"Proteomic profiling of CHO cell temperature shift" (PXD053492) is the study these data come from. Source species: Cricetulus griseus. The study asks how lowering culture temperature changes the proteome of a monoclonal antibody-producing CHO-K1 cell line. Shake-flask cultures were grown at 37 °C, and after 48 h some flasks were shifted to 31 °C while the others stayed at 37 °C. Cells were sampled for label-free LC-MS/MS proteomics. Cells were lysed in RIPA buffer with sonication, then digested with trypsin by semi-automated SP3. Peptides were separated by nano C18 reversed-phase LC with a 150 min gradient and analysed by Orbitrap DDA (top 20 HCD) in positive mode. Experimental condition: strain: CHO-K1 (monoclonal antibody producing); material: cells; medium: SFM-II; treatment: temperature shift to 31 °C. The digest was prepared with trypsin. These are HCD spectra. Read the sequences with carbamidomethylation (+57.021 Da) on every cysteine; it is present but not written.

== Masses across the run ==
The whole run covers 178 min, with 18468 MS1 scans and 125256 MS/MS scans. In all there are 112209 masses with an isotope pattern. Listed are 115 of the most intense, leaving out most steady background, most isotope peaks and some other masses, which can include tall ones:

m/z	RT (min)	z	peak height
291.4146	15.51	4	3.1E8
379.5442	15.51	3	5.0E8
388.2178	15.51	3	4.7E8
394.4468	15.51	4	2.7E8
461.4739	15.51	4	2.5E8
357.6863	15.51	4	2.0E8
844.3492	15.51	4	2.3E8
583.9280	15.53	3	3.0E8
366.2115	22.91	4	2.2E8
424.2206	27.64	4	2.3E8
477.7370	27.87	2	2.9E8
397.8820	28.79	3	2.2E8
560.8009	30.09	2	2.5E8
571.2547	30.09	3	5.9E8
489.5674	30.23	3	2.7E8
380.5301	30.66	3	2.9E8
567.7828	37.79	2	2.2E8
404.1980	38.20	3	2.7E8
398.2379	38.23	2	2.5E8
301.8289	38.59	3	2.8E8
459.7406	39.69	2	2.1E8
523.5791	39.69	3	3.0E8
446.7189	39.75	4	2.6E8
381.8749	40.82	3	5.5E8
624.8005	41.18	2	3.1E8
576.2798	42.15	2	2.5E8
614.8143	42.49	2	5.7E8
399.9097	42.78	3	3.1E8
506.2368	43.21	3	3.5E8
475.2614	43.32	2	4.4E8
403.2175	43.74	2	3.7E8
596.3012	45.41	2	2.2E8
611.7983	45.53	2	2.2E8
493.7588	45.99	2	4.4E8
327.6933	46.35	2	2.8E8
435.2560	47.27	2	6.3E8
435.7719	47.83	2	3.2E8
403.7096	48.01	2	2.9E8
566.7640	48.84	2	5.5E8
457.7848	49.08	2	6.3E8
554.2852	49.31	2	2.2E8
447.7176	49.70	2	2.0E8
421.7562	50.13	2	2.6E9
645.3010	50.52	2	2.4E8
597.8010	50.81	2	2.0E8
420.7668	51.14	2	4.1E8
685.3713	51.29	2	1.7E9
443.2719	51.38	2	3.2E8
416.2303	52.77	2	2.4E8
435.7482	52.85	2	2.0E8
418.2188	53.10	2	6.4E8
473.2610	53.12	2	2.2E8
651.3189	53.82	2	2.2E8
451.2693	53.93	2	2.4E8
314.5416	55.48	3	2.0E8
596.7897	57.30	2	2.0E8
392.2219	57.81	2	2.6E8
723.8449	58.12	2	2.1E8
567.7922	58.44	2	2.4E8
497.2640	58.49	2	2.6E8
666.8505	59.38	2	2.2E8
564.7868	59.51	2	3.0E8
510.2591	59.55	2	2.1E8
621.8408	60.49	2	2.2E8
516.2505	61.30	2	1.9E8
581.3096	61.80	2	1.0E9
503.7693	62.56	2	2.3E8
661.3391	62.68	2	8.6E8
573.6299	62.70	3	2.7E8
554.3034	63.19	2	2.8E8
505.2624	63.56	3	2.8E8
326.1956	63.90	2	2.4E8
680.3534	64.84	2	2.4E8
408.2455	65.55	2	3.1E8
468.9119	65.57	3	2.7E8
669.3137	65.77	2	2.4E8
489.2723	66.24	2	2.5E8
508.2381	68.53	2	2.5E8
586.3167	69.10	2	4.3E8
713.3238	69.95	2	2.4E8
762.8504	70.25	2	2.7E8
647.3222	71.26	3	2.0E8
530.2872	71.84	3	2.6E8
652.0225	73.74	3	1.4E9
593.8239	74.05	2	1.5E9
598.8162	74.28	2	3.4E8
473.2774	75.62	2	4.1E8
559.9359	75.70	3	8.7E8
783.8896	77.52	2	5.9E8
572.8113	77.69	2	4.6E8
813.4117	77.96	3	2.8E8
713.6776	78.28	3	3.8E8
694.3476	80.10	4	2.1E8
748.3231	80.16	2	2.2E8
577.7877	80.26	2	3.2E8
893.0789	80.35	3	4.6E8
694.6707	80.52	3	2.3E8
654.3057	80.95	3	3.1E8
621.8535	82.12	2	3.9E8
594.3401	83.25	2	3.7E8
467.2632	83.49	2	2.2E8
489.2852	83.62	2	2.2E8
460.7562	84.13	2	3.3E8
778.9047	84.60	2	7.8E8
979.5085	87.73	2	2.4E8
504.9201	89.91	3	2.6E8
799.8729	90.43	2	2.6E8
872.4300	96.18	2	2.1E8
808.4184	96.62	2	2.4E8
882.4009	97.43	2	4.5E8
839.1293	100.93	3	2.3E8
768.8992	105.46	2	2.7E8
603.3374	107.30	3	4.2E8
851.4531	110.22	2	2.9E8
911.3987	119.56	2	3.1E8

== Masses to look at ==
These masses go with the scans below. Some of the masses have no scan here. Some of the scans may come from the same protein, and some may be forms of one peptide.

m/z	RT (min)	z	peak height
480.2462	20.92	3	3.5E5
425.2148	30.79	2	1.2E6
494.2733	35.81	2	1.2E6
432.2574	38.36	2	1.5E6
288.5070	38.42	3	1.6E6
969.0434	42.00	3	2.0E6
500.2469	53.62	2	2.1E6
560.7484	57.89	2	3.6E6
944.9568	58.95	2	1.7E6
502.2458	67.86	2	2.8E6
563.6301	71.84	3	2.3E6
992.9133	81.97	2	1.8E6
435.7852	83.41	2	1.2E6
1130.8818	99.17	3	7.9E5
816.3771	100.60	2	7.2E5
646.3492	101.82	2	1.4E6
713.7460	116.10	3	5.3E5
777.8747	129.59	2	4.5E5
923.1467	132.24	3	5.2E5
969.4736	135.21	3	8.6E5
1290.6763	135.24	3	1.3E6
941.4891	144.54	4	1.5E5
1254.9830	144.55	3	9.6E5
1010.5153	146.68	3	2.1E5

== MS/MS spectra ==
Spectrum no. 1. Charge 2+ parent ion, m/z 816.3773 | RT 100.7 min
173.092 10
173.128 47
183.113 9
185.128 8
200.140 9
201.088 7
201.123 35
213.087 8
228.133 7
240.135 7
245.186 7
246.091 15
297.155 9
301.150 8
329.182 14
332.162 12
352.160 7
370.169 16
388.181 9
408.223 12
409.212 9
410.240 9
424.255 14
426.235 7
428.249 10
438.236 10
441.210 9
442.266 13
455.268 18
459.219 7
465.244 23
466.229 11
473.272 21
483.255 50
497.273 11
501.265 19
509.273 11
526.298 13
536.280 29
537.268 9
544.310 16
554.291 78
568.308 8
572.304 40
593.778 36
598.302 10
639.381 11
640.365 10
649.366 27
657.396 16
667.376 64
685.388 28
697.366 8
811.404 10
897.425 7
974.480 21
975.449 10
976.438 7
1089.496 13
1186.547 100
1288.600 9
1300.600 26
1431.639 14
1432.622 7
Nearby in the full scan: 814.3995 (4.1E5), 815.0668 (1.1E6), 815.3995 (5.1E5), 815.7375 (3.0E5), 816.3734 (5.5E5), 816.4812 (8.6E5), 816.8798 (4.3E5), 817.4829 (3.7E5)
Peak labels:
  598.302 y4
  697.366 y5
  811.404 y6
  974.480 y7
  1089.496 y8
  1186.547 y9
  593.778 y9++
  1300.600 y10
  1431.639 y11
  201.123 b2
  332.162 b3
  183.113 b2-H2O
  173.128 a2
First choice: SIMNPDYNVEFFR
Confidence: firm, 99%
Alternative assignments: nothing close
Source protein: SUMO-activating enzyme subunit 2 (Uba2, A0A8C2QCQ7)

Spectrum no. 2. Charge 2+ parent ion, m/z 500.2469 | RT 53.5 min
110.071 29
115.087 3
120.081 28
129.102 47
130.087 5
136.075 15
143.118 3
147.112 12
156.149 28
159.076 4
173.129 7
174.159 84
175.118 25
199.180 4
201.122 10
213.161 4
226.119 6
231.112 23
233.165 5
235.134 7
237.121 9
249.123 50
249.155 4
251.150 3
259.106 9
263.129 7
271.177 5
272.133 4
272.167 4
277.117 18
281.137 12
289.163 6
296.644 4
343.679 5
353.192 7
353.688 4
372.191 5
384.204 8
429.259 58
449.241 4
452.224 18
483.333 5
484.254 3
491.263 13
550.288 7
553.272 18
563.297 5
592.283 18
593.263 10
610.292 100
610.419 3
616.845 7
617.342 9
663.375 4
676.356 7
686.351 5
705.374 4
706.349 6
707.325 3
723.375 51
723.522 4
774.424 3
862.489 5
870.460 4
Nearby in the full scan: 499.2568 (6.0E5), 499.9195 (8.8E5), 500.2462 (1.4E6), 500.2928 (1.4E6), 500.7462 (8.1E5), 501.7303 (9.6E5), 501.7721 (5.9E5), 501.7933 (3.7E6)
Peak labels:
  175.118 y1
  289.163 y2
  452.224 y3
  553.272 y4
  610.292 y5
  723.375 y6
  277.117 b2
  272.133 y2-NH3
  592.283 y5-H2O
  593.263 y5-NH3
  296.644 y5-H2O++
  706.349 y6-NH3
  259.106 b2-H2O
  372.191 b3-H2O
  249.123 a2
  159.076 internal GT
  120.081 imm. F
  136.075 imm. Y
First choice: EFLGTYNR
Confidence: firm, 99%
Alternative assignments: nothing close
Source protein: Mitochondrial import inner membrane translocase subunit (Timm9, G3IMX4)

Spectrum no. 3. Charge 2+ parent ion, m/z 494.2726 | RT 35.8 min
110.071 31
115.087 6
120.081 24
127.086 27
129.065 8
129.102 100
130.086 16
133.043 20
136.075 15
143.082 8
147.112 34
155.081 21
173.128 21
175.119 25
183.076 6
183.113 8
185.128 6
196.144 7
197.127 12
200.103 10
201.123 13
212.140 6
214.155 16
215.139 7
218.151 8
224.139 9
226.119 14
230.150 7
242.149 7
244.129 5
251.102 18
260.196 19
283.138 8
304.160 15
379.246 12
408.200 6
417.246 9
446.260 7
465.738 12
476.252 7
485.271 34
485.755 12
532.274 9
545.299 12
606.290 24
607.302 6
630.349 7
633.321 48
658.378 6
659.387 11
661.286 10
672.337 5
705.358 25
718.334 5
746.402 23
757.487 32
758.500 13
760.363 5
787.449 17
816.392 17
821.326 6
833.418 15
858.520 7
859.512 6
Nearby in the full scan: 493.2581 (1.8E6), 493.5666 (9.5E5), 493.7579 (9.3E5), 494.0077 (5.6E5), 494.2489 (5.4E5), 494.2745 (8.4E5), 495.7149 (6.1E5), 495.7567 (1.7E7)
Peak labels:
  147.112 y1
  218.151 y2
  417.246 y4
  532.274 y5
  633.321 y6
  746.402 y7
  242.149 b2
  129.102 y1-H2O
  130.086 y1-NH3
  201.123 y2-NH3
  224.139 b2-H2O
  214.155 a2
  485.271 precursor-H2O++
  485.755 precursor-NH3++
First choice: QLITDAQAK
Confidence: good, 95%
Alternative assignments: nothing close
Source protein: Nucleolar MIF4G domain-containing protein 1 (A0A8C2MMT3)
Probable second peptide in the scan: GPQVCGELK, charge 2, m/z 494.25; its peaks: b2 155.081, y2 260.196, b3 283.138, y4 446.260, y5 606.290, y6 705.358, y7 833.418

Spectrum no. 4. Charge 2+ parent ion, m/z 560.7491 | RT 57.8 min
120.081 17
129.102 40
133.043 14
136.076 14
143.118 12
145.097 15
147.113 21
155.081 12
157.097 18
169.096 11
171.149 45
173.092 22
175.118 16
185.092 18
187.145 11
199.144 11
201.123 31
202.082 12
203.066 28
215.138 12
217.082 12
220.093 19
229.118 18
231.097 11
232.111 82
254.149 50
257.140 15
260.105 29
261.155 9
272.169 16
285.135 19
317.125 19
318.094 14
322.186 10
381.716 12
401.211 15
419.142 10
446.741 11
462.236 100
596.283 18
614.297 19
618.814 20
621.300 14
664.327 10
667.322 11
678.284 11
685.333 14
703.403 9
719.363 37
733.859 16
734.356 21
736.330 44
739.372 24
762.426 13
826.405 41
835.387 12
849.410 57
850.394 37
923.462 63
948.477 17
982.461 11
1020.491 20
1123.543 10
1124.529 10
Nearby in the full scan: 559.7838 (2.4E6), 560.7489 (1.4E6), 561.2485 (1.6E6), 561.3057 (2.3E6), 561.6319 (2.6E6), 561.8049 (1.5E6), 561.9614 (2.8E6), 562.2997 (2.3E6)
Peak labels:
  220.093 y2
  260.105 b2
  317.125 b3
  614.297 b6
  685.333 b7
  202.082 y2-H2O
  203.066 y2-NH3
  318.094 y3-NH3
  419.142 y4-NH3
  596.283 b6-H2O
  667.322 b7-H2O
  133.043 a1
  232.111 a2
  254.149 internal VGP
First choice: CVGPSLATDNS
Confidence: firm, 99%
Alternative assignments: nothing close
Source protein: Thioredoxin-related transmembrane protein 1 (Tmx1, G3ILB1)
Probable second peptide in the scan: ATVLDLSCNK, charge 2, m/z 560.78; its peaks: y1 147.113, b2 173.092, y2 261.155, y5 621.300, y6 736.330, y7 849.410, y8 948.477

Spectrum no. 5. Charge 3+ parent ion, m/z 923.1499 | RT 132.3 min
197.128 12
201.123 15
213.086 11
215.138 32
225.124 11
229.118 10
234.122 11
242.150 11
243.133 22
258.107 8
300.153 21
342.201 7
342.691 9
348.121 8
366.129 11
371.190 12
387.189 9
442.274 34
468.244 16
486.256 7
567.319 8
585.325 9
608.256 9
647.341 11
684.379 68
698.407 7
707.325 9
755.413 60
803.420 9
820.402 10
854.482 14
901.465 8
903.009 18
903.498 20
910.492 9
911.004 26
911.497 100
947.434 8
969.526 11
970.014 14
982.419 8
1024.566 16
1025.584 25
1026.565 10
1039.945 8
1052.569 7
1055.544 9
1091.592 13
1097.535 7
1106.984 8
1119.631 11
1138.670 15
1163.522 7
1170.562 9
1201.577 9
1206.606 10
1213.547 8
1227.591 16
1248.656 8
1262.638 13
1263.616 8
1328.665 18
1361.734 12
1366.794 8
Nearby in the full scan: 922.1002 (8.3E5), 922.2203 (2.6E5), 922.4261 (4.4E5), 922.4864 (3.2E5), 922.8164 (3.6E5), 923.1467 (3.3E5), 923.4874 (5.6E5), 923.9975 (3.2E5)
Peak labels:
  684.379 y6
  342.691 y6++
  755.413 y7
  854.482 y8
  911.497 y9
  1055.544 y11
  1227.591 y13
  1328.665 y14
  1248.656 y24++
  201.123 b2
  387.189 b4
  486.256 b5
  585.325 b6
  698.407 b7
  468.244 b5-H2O
  567.319 b6-H2O
  1052.569 b10-H2O
First choice: TVADVVLWSVLQQTGDGSGVAPANVQR
Confidence: firm, 99%
Alternative assignments: nothing close
Source protein: Aminoacyl tRNA synthase complex-interacting multifunctional protein 2 (AIMP2, Q9WVM7)

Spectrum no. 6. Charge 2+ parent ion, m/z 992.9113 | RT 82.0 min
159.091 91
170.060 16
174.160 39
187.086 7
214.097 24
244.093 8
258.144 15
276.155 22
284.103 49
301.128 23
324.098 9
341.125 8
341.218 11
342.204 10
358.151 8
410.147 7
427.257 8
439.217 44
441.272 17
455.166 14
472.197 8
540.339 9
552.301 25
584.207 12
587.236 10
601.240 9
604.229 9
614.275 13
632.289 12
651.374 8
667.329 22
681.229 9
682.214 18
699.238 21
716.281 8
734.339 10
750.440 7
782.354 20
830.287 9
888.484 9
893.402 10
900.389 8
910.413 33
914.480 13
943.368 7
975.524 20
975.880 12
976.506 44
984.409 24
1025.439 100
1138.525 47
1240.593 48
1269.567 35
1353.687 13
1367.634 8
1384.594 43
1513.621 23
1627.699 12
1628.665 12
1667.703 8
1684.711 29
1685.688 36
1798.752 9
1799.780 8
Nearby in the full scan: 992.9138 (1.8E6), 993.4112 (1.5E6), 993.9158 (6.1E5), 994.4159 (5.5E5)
Peak labels:
  276.155 y2
  439.217 y3
  552.301 y4
  667.329 y5
  782.354 y6
  910.413 y7
  1025.439 y8
  1138.525 y9
  1269.567 y10
  1384.594 y11
  1513.621 y12
  1684.711 y14
  1798.752 y15
  301.128 b2
  358.151 b3
  472.197 b4
  601.240 b5
  258.144 y2-H2O
  284.103 b2-NH3
  341.125 b3-NH3
  455.166 b4-NH3
  584.207 b5-NH3
  699.238 b6-NH3
  830.287 b7-NH3
  943.368 b8-NH3
  984.409 precursor-NH3++
  244.093 internal NE
  159.091 imm. W
First choice: WNGNEDMIDQDDLYEK
Confidence: firm, 99%
Alternative assignments: nothing close
Source protein: Prenylcysteine oxidase 1 (Pcyox1, G3HXK8)

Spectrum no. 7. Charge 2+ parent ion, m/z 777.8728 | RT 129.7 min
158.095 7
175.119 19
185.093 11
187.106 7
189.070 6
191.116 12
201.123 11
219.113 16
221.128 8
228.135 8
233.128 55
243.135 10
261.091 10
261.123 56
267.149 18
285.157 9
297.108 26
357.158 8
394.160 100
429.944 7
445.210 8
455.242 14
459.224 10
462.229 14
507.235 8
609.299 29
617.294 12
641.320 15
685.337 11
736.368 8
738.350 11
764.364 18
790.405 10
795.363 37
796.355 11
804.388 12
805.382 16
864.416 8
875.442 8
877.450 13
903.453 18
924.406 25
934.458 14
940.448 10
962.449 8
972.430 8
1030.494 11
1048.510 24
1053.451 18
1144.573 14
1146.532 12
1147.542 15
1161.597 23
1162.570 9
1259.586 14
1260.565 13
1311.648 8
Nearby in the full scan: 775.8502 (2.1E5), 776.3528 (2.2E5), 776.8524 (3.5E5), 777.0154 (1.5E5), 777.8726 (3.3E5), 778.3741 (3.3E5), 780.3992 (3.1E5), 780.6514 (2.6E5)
Peak labels:
  297.108 y2
  394.160 y3
  185.093 b2
  445.210 b4
  617.294 b6
  764.364 b7
  877.450 b8
  934.458 b9
  1048.510 b10
  1161.597 b11
  1030.494 b10-H2O
  1144.573 b11-NH3
  736.368 a7
  285.157 internal LGN
  459.224 internal PPYT
First choice: SPPYTAFLGNLPYD
Confidence: firm, 99%
Alternative assignments: nothing close
Source protein: Eukaryotic translation initiation factor 4B (Eif4b, G3IH96)

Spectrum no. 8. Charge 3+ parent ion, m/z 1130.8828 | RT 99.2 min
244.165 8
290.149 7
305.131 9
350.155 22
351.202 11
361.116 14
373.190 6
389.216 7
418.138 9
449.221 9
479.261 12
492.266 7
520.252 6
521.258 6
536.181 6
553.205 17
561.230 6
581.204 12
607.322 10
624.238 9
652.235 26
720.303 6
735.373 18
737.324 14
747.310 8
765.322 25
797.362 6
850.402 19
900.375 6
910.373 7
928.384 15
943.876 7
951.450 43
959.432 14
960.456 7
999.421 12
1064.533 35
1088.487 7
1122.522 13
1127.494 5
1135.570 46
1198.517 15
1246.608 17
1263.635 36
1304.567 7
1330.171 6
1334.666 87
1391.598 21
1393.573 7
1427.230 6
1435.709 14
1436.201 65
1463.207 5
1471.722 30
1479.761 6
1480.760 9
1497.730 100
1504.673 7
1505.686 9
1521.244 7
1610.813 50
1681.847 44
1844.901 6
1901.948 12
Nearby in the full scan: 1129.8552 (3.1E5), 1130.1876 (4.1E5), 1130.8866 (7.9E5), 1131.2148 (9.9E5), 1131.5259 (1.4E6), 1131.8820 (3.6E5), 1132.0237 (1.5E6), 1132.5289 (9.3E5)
Peak labels:
  244.165 y2
  959.432 y9
  1088.487 y10
  1304.567 y12
  1391.598 y13
  1504.673 y14
  1330.171 y25++
  1436.201 y27++
  1471.722 y28++
  1521.244 y29++
  350.155 b3
  449.221 b4
  520.252 b5
  960.456 b9
  1463.207 y28-NH3++
  492.266 a5
  373.190 internal AMVA
  1505.686 y14 isotope
First choice: FAMVAPDVQ[+0.9840]IEDGKGTILISSEEGETEANNPK
Confidence: fair, 75%
Alternative assignments: FAMVAPDVQIEDGKGTILISSEEGETEANNPK selected as M+1, speculative, 10%; another sequence or form, speculative, 15%
Source protein: SUMO-activating enzyme subunit 2 (Uba2, A0A8C2QCQ7)

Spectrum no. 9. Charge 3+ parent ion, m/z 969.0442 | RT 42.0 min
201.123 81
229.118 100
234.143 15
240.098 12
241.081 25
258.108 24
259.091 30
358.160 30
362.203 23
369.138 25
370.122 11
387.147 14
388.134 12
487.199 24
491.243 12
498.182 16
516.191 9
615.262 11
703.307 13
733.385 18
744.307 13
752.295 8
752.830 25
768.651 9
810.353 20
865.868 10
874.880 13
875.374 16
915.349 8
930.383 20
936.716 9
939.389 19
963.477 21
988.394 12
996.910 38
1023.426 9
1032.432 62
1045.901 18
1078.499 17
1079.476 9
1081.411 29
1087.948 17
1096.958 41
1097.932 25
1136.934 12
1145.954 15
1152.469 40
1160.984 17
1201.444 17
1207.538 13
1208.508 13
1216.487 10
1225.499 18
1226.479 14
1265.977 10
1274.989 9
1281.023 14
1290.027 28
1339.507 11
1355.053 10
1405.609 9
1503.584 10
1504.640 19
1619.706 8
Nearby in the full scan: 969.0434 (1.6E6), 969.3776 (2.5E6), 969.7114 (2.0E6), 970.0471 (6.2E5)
Peak labels:
  234.143 y2
  362.203 y4
  491.243 y5
  733.385 y7
  963.477 y9
  1078.499 y10
  1207.538 y11
  1503.584 y13
  752.295 y13++
  988.394 y17++
  1045.901 y18++
  1081.411 y19++
  1145.954 y20++
  229.118 b2
  358.160 b3
  487.199 b4
  615.262 b5
  744.307 b6
  930.383 b8
  1405.609 y13-H3PO4
  703.307 y13-H3PO4++
  752.830 y14-H3PO4++
  1619.706 y15-H3PO4
  810.353 y15-H3PO4++
  874.880 y16-H3PO4++
  915.349 y16-NH3++
  939.389 y17-H3PO4++
  996.910 y18-H3PO4++
  1032.432 y19-H3PO4++
  1096.958 y20-H3PO4++
  1136.934 y20-H2O++
  1160.984 y21-H3PO4++
  1201.444 y21-NH3++
  1225.499 y22-H3PO4++
  1265.977 y22-NH3++
  1290.027 y23-H3PO4++
  201.123 a2
  240.098 internal EQ-H2O
  241.081 internal EE-H2O
  258.108 internal EQ
  259.091 internal EE
  370.122 internal EEE-H2O
  388.134 internal EEE
  516.191 internal EEEQ
  875.374 y16-H3PO4++ isotope
First choice: VEEEQEADEEDVS[+79.9663]EEDTENKEGASK
Confidence: firm, 98%
Alternative assignments: nothing close
Source protein: Thioredoxin-related transmembrane protein 1 (Tmx1, G3ILB1)

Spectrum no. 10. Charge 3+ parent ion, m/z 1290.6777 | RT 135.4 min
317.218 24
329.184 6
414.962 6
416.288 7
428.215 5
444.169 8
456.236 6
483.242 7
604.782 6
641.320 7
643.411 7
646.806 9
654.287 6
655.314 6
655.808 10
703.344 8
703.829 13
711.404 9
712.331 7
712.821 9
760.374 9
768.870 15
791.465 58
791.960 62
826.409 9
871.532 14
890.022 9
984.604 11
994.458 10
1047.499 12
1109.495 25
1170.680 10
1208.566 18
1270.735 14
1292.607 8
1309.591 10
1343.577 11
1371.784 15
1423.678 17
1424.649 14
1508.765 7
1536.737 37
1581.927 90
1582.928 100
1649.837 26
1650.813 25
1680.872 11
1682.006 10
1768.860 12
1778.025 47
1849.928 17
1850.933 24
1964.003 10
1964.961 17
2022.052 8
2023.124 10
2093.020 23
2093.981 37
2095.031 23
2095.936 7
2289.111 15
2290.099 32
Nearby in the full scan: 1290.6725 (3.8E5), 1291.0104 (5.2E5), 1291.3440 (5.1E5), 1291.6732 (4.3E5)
Peak labels:
  317.218 y3
  416.288 y4
  643.411 y6
  871.532 y8
  984.604 y9
  1270.735 y12
  1371.784 y13
  1581.927 y15
  791.465 y15++
  1778.025 y17
  483.242 b4
  994.458 b9
  1109.495 b10
  1208.566 b11
  604.782 b11++
  1309.591 b12
  655.314 b12++
  1423.678 b13
  712.331 b13++
  1536.737 b14
  768.870 b14++
  1649.837 b15
  2093.020 b19
  2289.111 b21
  703.829 b13-NH3++
  1768.860 b33-NH3++
  329.184 internal TNI
  428.215 internal LQAD
  791.960 y15++ isotope
  1582.928 y15 isotope
  2290.099 b21 isotope
First choice: MIHTPDADLDVTNILQADEPVPLTTNALDLNLVLGK
Confidence: good, 90%
Alternative assignments: nothing close
Source protein: Aminoacyl tRNA synthase complex-interacting multifunctional protein 2 (AIMP2, Q9WVM7)

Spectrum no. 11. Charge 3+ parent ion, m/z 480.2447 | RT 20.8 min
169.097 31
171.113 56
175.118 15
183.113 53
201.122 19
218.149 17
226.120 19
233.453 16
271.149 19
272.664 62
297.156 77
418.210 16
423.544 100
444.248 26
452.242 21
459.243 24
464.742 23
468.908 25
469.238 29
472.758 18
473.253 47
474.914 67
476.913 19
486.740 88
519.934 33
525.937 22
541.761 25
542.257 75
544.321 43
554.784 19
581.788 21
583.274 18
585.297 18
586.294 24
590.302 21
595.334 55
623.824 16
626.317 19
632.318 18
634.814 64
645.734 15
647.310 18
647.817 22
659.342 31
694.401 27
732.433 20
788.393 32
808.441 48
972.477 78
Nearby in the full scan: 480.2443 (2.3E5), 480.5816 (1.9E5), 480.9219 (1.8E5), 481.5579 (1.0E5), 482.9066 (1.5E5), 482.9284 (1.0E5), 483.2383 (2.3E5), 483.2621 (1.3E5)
Peak labels:
  544.321 y5
  272.664 y5++
  659.342 y6
  788.393 y7
  972.477 y9
  486.740 y9++
  586.294 y11++
  634.814 y12++
  423.544 y12+++
  171.113 b2
  541.761 y10-H2O++
  542.257 y10-NH3++
  297.156 internal PAQ
First choice: VAPAQPSEDGPSRK
Confidence: good, 90%
Alternative assignments: nothing close
Source protein: Eukaryotic translation initiation factor 4B (Eif4b, G3IH96)

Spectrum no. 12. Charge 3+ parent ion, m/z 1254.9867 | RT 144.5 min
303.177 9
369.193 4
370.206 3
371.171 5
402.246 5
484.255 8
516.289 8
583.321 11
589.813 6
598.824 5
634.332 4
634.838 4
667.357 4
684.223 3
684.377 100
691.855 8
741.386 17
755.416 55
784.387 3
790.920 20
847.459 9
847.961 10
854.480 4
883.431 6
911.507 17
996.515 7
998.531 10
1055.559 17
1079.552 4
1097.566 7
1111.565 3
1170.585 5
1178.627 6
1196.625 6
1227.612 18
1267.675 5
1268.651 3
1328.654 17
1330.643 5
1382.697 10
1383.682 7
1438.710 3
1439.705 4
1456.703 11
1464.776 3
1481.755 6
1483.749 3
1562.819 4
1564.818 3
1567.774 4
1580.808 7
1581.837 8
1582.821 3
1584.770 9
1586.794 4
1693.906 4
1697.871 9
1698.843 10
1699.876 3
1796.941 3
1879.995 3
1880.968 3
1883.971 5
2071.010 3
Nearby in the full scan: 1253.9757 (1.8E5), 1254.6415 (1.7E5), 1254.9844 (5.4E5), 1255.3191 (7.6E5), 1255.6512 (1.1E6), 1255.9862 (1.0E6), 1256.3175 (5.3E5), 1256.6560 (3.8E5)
Relative to scan 5, this peptide measures about 995.51 Da heavier. Shared peaks include that scan's y6, y7, y8, y9, y11, y13 and y14. Shifted by that mass: that scan's b2 to 1196.625 (b11 here), b4 to 1382.697 (b13 here), b5 to 1481.755 (b14 here), b6 to 1580.808 (b15 here), b7 to 1693.906 (b16 here).
Peak labels:
  303.177 y2
  402.246 y3
  516.289 y4
  684.377 y6
  755.416 y7
  854.480 y8
  911.507 y9
  998.531 y10
  1055.559 y11
  1170.585 y12
  1227.612 y13
  1328.654 y14
  1456.703 y15
  1584.770 y16
  1697.871 y17
  1796.941 y18
  1883.971 y19
  371.171 b3
  484.255 b4
  583.321 b5
  883.431 b8
  996.515 b9
  1097.566 b10
  1196.625 b11
  1267.675 b12
  1382.697 b13
  1481.755 b14
  1580.808 b15
  1693.906 b16
  1879.995 b17
  667.357 y6-NH3
  1438.710 y15-H2O
  1439.705 y15-NH3
  784.387 y16-NH3++
  1079.552 b10-H2O
  1178.627 b11-H2O
  1562.819 b15-H2O
  370.206 internal LQQ
First choice: SPWLVGNELTVADVVLWSVLQQTGDGSGVAPANVQR
Confidence: firm, 99%
Alternative assignments: nothing close
Source protein: Aminoacyl tRNA synthase complex-interacting multifunctional protein 2 (AIMP2, Q9WVM7)

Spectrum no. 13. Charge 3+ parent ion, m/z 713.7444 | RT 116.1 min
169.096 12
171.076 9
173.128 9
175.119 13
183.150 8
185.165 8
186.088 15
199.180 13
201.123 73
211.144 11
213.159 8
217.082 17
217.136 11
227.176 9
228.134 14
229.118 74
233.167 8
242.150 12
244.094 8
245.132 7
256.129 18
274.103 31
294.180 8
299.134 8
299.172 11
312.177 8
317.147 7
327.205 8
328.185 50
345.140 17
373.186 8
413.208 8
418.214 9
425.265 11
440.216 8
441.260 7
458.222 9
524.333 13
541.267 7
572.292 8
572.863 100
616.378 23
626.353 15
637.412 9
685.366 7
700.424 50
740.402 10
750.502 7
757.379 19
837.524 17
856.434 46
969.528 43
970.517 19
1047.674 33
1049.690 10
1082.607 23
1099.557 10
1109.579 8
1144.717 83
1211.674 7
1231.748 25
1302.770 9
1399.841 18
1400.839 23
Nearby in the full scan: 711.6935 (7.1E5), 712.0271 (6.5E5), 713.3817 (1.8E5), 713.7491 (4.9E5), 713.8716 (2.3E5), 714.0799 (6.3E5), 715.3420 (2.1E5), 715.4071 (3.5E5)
Peak labels:
  175.119 y1
  312.177 y2
  425.265 y3
  524.333 y4
  637.412 y5
  750.502 y6
  837.524 y7
  1047.674 y9
  1144.717 y10
  572.863 y10++
  1231.748 y11
  616.378 y11++
  1399.841 y13
  700.424 y13++
  229.118 b2
  328.185 b3
  626.353 b6
  740.402 b7
  201.123 a2
  169.096 internal PA
  183.150 internal PI-CO
  185.165 internal IV-CO
  186.088 internal NA
  199.180 internal LL-CO
  211.144 internal PI
  213.159 internal IV
  227.176 internal LL
  228.134 internal IN
  256.129 internal PAS
  299.172 internal INA
  327.205 internal VIN
  1400.839 y13 isotope
First choice: DIVINANPASPPISLLVLHR
Confidence: firm, 99%
Alternative assignments: nothing close
Source protein: Aminoacyl tRNA synthase complex-interacting multifunctional protein 2 (AIMP2, Q9WVM7)

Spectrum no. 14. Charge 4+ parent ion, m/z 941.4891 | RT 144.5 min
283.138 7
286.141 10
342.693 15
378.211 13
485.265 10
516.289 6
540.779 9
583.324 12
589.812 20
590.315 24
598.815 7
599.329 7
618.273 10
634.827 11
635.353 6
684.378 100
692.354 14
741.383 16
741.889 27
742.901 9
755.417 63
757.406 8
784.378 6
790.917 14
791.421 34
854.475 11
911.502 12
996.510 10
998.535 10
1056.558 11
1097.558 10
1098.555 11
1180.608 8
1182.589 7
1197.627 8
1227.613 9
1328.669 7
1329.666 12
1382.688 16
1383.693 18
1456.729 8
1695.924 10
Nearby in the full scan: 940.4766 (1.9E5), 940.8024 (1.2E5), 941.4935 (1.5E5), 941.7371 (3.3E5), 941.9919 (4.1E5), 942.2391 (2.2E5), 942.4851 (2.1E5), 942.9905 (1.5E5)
The same neutral mass as scan 12, in a different charge state and at about the same time. The peaks in common include that scan's y6, y7, y8, y9, y10, y13, y14 and y15.
Peak labels:
  516.289 y4
  684.378 y6
  342.693 y6++
  755.417 y7
  378.211 y7++
  854.475 y8
  911.502 y9
  998.535 y10
  1227.613 y13
  1328.669 y14
  1456.729 y15
  583.324 b5
  996.510 b9
  1097.558 b10
  1382.688 b13
  784.378 y16-NH3++
  283.138 internal PAN
  286.141 internal VAD
  1098.555 b10 isotope
  1383.693 b13 isotope
First choice: SPWLVGNELTVADVVLWSVLQQTGDGSGVAPANVQR
Confidence: good, 90%
Alternative assignments: nothing close
Source protein: Aminoacyl tRNA synthase complex-interacting multifunctional protein 2 (AIMP2, Q9WVM7)

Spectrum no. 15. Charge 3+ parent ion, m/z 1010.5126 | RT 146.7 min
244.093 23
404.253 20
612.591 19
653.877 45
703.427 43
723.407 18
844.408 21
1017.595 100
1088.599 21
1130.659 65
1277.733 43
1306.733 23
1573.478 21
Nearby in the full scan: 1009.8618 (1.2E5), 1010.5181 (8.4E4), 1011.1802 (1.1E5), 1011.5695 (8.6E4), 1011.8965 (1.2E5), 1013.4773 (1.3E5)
Peak labels:
  404.253 y4
  703.427 y7
  1017.595 y10
  1130.659 y11
  1277.733 y12
  244.093 b2
  1088.599 b10
  844.408 b8-H2O
First choice: DQFGLSTILITDDSDMFINSLSIVASVK
Confidence: good, 90%
Alternative assignments: nothing close
Source protein: Prenylcysteine oxidase 1 (Pcyox1, G3HXK8)

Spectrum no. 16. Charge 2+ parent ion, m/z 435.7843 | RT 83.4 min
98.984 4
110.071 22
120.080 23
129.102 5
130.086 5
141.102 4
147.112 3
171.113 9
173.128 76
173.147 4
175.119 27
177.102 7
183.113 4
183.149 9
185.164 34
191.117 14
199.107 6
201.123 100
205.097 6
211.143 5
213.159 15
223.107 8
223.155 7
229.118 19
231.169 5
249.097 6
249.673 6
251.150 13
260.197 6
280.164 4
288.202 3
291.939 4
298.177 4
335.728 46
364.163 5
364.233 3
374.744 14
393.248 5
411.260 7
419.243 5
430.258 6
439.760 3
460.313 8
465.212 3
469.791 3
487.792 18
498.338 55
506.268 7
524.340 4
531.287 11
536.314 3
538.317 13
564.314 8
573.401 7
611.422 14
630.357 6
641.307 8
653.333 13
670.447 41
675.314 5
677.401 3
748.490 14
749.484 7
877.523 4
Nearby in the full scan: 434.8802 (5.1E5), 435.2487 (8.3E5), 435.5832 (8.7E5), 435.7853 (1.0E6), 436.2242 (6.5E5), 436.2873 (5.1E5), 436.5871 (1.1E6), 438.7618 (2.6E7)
Peak labels:
  147.112 y1
  260.197 y2
  460.313 y4
  573.401 y5
  670.447 y6
  335.728 y6++
  201.123 b2
  298.177 b3
  411.260 b4
  129.102 y1-H2O
  130.086 y1-NH3
  183.113 b2-H2O
  280.164 b3-H2O
  393.248 b4-H2O
  173.128 a2
  524.340 internal PLSIL
First choice: SLPLSILK
Confidence: firm, 99%
Alternative assignments: nothing close
Source protein: Nucleolar MIF4G domain-containing protein 1 (A0A8C2MMT3)
Probable second peptide in the scan: LHLEAIVENLR, charge 3, m/z 436.25; its peaks: y1 175.119, b2 251.150, y2 288.202, b3 364.233, y4 531.287, b5 564.314, y5 630.357, b6 677.401

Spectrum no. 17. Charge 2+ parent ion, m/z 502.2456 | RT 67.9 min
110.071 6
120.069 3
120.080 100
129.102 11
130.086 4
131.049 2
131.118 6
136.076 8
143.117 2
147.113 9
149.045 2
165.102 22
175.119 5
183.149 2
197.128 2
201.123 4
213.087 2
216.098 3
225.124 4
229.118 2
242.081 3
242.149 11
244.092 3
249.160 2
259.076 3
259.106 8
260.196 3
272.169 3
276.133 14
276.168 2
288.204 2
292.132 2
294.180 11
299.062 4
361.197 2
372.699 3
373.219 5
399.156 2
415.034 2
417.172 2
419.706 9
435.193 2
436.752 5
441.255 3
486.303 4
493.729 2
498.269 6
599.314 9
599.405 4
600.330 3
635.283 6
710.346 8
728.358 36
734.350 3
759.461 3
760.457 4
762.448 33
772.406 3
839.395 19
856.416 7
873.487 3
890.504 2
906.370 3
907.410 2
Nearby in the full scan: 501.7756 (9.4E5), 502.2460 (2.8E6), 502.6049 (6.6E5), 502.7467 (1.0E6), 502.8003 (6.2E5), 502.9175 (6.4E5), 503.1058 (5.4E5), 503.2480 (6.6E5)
Peak labels:
  147.113 y1
  294.180 y2
  498.269 y4
  599.314 y5
  728.358 y6
  856.416 y7
  276.133 b2
  129.102 y1-H2O
  130.086 y1-NH3
  276.168 y2-H2O
  710.346 y6-H2O
  839.395 y7-NH3
  419.706 y7-H2O++
  259.106 b2-NH3
  493.729 precursor-NH3++
  120.080 imm. F
First choice: FQETGFFK
Confidence: firm, 99%
Alternative assignments: nothing close
Source protein: Actin, cytoplasmic 1 (H671_8g19562, A0A061HWQ2)
Probable second peptide in the scan: IQYLITPR, charge 2, m/z 502.30; its peaks: y1 175.119, b2 242.149, y2 272.169, y3 373.219, y4 486.303, y6 762.448, y7 890.504

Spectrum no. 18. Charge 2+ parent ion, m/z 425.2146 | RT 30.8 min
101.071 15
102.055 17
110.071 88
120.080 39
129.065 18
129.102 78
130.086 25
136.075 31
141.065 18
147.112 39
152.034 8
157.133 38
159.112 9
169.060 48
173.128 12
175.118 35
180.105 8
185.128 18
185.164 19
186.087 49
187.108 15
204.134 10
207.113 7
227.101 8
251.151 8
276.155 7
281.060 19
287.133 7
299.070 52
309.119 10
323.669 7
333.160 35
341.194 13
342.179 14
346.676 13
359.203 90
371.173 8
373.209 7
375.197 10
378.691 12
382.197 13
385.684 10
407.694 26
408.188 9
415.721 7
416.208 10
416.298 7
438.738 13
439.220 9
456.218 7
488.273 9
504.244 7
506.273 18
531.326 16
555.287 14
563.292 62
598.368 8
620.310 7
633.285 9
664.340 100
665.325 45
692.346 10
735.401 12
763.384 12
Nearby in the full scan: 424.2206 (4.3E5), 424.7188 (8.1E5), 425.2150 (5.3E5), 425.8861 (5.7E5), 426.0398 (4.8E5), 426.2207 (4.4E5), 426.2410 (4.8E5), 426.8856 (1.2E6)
Peak labels:
  175.118 y1
  359.203 y3
  506.273 y4
  563.292 y5
  664.340 y6
  186.087 b2
  287.133 b3
  341.194 y3-H2O
  342.179 y3-NH3
  323.669 y6-H2O++
  169.060 b2-NH3
  416.208 precursor-H2O++
  101.071 imm. Q
  120.080 imm. F
First choice: GQTGFPSR
Confidence: firm, 99%
Alternative assignments: nothing close
Source protein: Eukaryotic translation initiation factor 4B (Eif4b, G3IH96)

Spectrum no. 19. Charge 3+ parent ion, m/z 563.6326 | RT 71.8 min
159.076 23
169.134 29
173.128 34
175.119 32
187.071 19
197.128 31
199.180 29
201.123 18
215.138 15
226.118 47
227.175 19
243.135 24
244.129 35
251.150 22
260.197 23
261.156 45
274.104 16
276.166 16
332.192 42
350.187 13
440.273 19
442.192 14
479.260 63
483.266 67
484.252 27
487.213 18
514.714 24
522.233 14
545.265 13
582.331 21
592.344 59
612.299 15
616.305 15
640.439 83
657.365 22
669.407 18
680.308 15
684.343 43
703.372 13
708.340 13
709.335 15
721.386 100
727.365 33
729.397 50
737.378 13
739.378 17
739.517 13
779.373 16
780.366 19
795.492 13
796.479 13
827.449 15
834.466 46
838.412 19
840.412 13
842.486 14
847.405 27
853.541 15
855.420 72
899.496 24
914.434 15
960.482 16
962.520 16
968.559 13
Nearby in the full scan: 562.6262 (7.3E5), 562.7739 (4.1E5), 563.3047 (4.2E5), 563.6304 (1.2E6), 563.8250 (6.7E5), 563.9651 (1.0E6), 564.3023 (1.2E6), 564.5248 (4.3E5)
Peak labels:
  261.156 y2
  332.192 y3
  479.260 y4
  592.344 y5
  721.386 y6
  834.466 y7
  962.520 y8
  244.129 b2
  727.365 b7
  855.420 b8
  703.372 y6-H2O
  226.118 b2-H2O
  612.299 internal PVTGEQ
First choice: DKPVTGEQIELFANK
Confidence: firm, 99%
Alternative assignments: nothing close
Source protein: THO complex subunit 1 (Thoc1, A0A8C2MAW4)

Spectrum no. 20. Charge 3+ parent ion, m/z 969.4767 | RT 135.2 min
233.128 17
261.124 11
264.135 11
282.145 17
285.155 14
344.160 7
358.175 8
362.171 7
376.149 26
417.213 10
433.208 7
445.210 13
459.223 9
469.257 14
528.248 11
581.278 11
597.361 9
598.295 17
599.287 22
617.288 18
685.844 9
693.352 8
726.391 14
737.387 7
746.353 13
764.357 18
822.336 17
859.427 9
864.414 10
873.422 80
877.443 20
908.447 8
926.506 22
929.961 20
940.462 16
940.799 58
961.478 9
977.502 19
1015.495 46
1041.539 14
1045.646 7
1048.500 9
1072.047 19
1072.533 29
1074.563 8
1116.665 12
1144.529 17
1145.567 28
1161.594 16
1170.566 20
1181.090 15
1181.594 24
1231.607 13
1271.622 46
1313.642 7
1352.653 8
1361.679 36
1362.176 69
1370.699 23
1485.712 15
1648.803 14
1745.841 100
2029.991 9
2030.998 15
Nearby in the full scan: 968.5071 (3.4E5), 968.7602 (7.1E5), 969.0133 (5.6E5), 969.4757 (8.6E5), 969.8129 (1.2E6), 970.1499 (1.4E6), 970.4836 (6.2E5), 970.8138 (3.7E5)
Against scan 7, this peptide measures about 1351.68 Da heavier. Shared peaks include that scan's b4, b6, b7, b8, b10 and b11. Moved by the same mass: that scan's y2 to 1648.803 (y13 here), y3 to 1745.841 (y14 here).
Peak labels:
  469.257 y3
  598.295 y4
  726.391 y5
  926.506 y7
  1041.539 y8
  1170.566 y9
  1271.622 y10
  1370.699 y11
  685.844 y11++
  1485.712 y12
  1648.803 y13
  1745.841 y14
  873.422 y14++
  929.961 y15++
  2029.991 y17
  1015.495 y17++
  1072.047 y18++
  1145.567 y19++
  1181.090 y20++
  1231.607 y21++
  1361.679 y23++
  940.462 y24+++
  282.145 b3
  445.210 b4
  617.288 b6
  764.357 b7
  877.443 b8
  1048.500 b10
  1161.594 b11
  581.278 y4-NH3
  864.414 y14-H2O++
  1352.653 y23-H2O++
  264.135 b3-H2O
  528.248 b5-H2O
  599.287 b6-H2O
  746.353 b7-H2O
  859.427 b8-H2O
  417.213 a4
  233.128 internal PY-CO
  261.124 internal PY
  285.155 internal LGN
  344.160 internal PYT-H2O
  358.175 internal PPY
  362.171 internal PYT
  376.149 internal PYD
  433.208 internal PYTA
  459.223 internal PPYT
  1181.594 y20++ isotope
  1362.176 y23++ isotope
  2030.998 y17 isotope
First choice: SPPYTAFLGNLPYDVTEDSIKEFFR
Confidence: firm, 99%
Alternative assignments: nothing close
Source protein: Eukaryotic translation initiation factor 4B (Eif4b, G3IH96)

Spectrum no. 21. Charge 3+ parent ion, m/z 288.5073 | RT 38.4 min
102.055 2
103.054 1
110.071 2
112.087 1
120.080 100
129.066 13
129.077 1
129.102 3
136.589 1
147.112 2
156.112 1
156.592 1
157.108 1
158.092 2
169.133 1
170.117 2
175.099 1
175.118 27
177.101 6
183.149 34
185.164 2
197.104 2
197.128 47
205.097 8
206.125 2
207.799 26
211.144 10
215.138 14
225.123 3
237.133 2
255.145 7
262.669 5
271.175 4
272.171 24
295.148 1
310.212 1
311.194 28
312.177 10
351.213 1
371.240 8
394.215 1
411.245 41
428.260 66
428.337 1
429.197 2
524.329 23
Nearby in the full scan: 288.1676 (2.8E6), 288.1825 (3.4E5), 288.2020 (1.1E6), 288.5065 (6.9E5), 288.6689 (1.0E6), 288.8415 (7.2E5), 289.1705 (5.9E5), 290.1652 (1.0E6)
Peak labels:
  175.118 y1
  312.177 y2
  156.592 y2++
  411.245 y3
  206.125 y3++
  524.329 y4
  262.669 y4++
  311.194 y5++
  207.799 y5+++
  157.108 y1-H2O
  158.092 y1-NH3
  295.148 y2-NH3
  394.215 y3-NH3
  225.123 b2-H2O
  102.055 a1
  215.138 a2
  310.212 internal PIV
  110.071 imm. H
  112.087 imm. R-NH3
First choice: EIPIVHR
Confidence: firm, 98%
Alternative assignments: nothing close
Source protein: Signal peptidase complex catalytic subunit SEC11 (H671_3g8646, A0A061IBG6)

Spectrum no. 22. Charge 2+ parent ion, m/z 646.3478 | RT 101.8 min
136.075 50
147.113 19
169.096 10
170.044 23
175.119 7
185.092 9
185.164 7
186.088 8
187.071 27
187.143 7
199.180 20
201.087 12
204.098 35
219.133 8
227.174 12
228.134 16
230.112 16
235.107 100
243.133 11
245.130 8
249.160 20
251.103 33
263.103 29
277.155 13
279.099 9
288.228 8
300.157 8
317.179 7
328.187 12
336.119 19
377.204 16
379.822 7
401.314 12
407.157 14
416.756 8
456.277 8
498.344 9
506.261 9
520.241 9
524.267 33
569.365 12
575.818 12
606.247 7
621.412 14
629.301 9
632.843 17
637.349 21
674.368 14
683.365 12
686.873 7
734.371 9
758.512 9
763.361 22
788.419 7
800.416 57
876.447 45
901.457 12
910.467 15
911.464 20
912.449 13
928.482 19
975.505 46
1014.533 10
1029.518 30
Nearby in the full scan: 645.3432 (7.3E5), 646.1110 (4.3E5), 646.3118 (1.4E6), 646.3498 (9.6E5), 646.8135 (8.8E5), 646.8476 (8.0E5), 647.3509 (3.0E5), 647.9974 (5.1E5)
Peak labels:
  204.098 y2
  317.179 y3
  279.099 b2
  336.119 b3
  407.157 b4
  520.241 b5
  763.361 b7
  876.447 b8
  975.505 b9
  186.088 y2-H2O
  187.071 y2-NH3
  300.157 y3-NH3
  251.103 a2
  637.349 precursor-H2O++
  328.187 internal DIV
  136.075 imm. Y
First choice: DYGALKDIVINA
Confidence: firm, 99%
Alternative assignments: nothing close
Source protein: Aminoacyl tRNA synthase complex-interacting multifunctional protein 2 (AIMP2, Q9WVM7)

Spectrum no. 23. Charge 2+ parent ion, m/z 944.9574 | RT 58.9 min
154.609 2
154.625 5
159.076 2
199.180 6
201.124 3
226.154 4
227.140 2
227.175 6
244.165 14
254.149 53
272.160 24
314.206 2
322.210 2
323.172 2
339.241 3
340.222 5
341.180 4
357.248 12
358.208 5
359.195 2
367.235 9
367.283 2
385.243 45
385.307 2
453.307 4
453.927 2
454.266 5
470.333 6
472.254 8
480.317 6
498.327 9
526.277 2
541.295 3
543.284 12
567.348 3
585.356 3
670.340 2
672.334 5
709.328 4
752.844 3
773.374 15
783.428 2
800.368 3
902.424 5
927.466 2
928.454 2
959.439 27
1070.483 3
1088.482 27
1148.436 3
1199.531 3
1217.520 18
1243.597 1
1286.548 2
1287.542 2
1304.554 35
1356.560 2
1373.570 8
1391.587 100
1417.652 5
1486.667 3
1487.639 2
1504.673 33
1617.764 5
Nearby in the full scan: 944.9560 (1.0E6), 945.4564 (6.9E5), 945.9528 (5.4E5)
Peak labels:
  244.165 y2
  358.208 y3
  472.254 y4
  543.284 y5
  672.334 y6
  773.374 y7
  902.424 y8
  959.439 y9
  1088.482 y10
  1217.520 y11
  1304.554 y12
  1391.587 y13
  1504.673 y14
  752.844 y14++
  1617.764 y15
  159.076 b2
  272.160 b3
  385.243 b4
  498.327 b5
  585.356 b6
  1417.652 b14
  226.154 y2-H2O
  227.140 y2-NH3
  341.180 y3-NH3
  1070.483 y10-H2O
  1199.531 y11-H2O
  1286.548 y12-H2O
  1287.542 y12-NH3
  1373.570 y13-H2O
  1486.667 y14-H2O
  1487.639 y14-NH3
  800.368 y15-H2O++
  254.149 b3-H2O
  367.235 b4-H2O
  480.317 b5-H2O
  567.348 b6-H2O
  783.428 b8-H2O
  357.248 a4
  470.333 a5
  199.180 internal IL-CO
  201.124 internal IS
  227.175 internal IL
  314.206 internal LIS
First choice: GTILISSEEGETEANNPK
Confidence: firm, 99%
Alternative assignments: nothing close
Source protein: SUMO-activating enzyme subunit 2 (Uba2, A0A8C2QCQ7)

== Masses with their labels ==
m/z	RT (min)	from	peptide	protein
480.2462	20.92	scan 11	VAPAQPSEDGPSRK	Eif4b
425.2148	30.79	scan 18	GQTGFPSR	Eif4b
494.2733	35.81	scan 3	QLITDAQAK	Nucleolar MIF4G domain-containing protein 1 (A0A8C2MMT3)
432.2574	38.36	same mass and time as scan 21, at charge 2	EIPIVHR	Signal peptidase complex catalytic subunit SEC11 (A0A061IBG6)
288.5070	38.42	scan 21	EIPIVHR	Signal peptidase complex catalytic subunit SEC11 (A0A061IBG6)
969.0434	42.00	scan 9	VEEEQEADEEDVS[+79.9663]EEDTENKEGASK	Tmx1
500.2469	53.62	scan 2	EFLGTYNR	Timm9
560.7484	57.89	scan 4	CVGPSLATDNS	Tmx1
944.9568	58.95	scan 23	GTILISSEEGETEANNPK	Uba2
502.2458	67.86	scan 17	FQETGFFK	Actin, cytoplasmic 1 (A0A061HWQ2)
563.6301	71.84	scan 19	DKPVTGEQIELFANK	Thoc1
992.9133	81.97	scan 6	WNGNEDMIDQDDLYEK	Pcyox1
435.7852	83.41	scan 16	SLPLSILK	Nucleolar MIF4G domain-containing protein 1 (A0A8C2MMT3)
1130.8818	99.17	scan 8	FAMVAPDVQ[+0.9840]IEDGKGTILISSEEGETEANNPK (uncertain)	Uba2
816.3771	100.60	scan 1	SIMNPDYNVEFFR	Uba2
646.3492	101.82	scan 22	DYGALKDIVINA	AIMP2
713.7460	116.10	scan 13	DIVINANPASPPISLLVLHR	AIMP2
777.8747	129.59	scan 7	SPPYTAFLGNLPYD	Eif4b
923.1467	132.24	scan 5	TVADVVLWSVLQQTGDGSGVAPANVQR	AIMP2
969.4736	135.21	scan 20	SPPYTAFLGNLPYDVTEDSIKEFFR	Eif4b
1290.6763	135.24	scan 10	MIHTPDADLDVTNILQADEPVPLTTNALDLNLVLGK	AIMP2
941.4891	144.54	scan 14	SPWLVGNELTVADVVLWSVLQQTGDGSGVAPANVQR	AIMP2
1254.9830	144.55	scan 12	SPWLVGNELTVADVVLWSVLQQTGDGSGVAPANVQR	AIMP2
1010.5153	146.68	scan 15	DQFGLSTILITDDSDMFINSLSIVASVK	Pcyox1

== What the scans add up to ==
- Scans 1, 8 and 23: 3 peptides of SUMO-activating enzyme subunit 2 (Uba2, A0A8C2QCQ7). These scans cover residues 95-107 and 472-503 of its 639 residues.
- Scans 3 and 16: 2 peptides of Nucleolar MIF4G domain-containing protein 1 (A0A8C2MMT3). These scans cover residues 518-526 and 754-761 of its 855 residues.
- Scans 4 and 9: 2 peptides of Thioredoxin-related transmembrane protein 1 (Tmx1, G3ILB1). These scans cover residues 233-257 and 268-278 of its 278 residues.
- Scans 5, 10, 12, 13, 14 and 22: 5 peptides of Aminoacyl tRNA synthase complex-interacting multifunctional protein 2 (AIMP2, Q9WVM7). These scans cover residues 79-140 and 266-301 of its 320 residues.
- Scans 6 and 15: 2 peptides of Prenylcysteine oxidase 1 (Pcyox1, G3HXK8). These scans cover residues 363-390 and 485-500 of its 505 residues.
- Scans 7, 11, 18 and 20: 4 peptides of Eukaryotic translation initiation factor 4B (Eif4b, G3IH96). These scans cover residues 93-117, 517-530 and 543-550 of its 616 residues.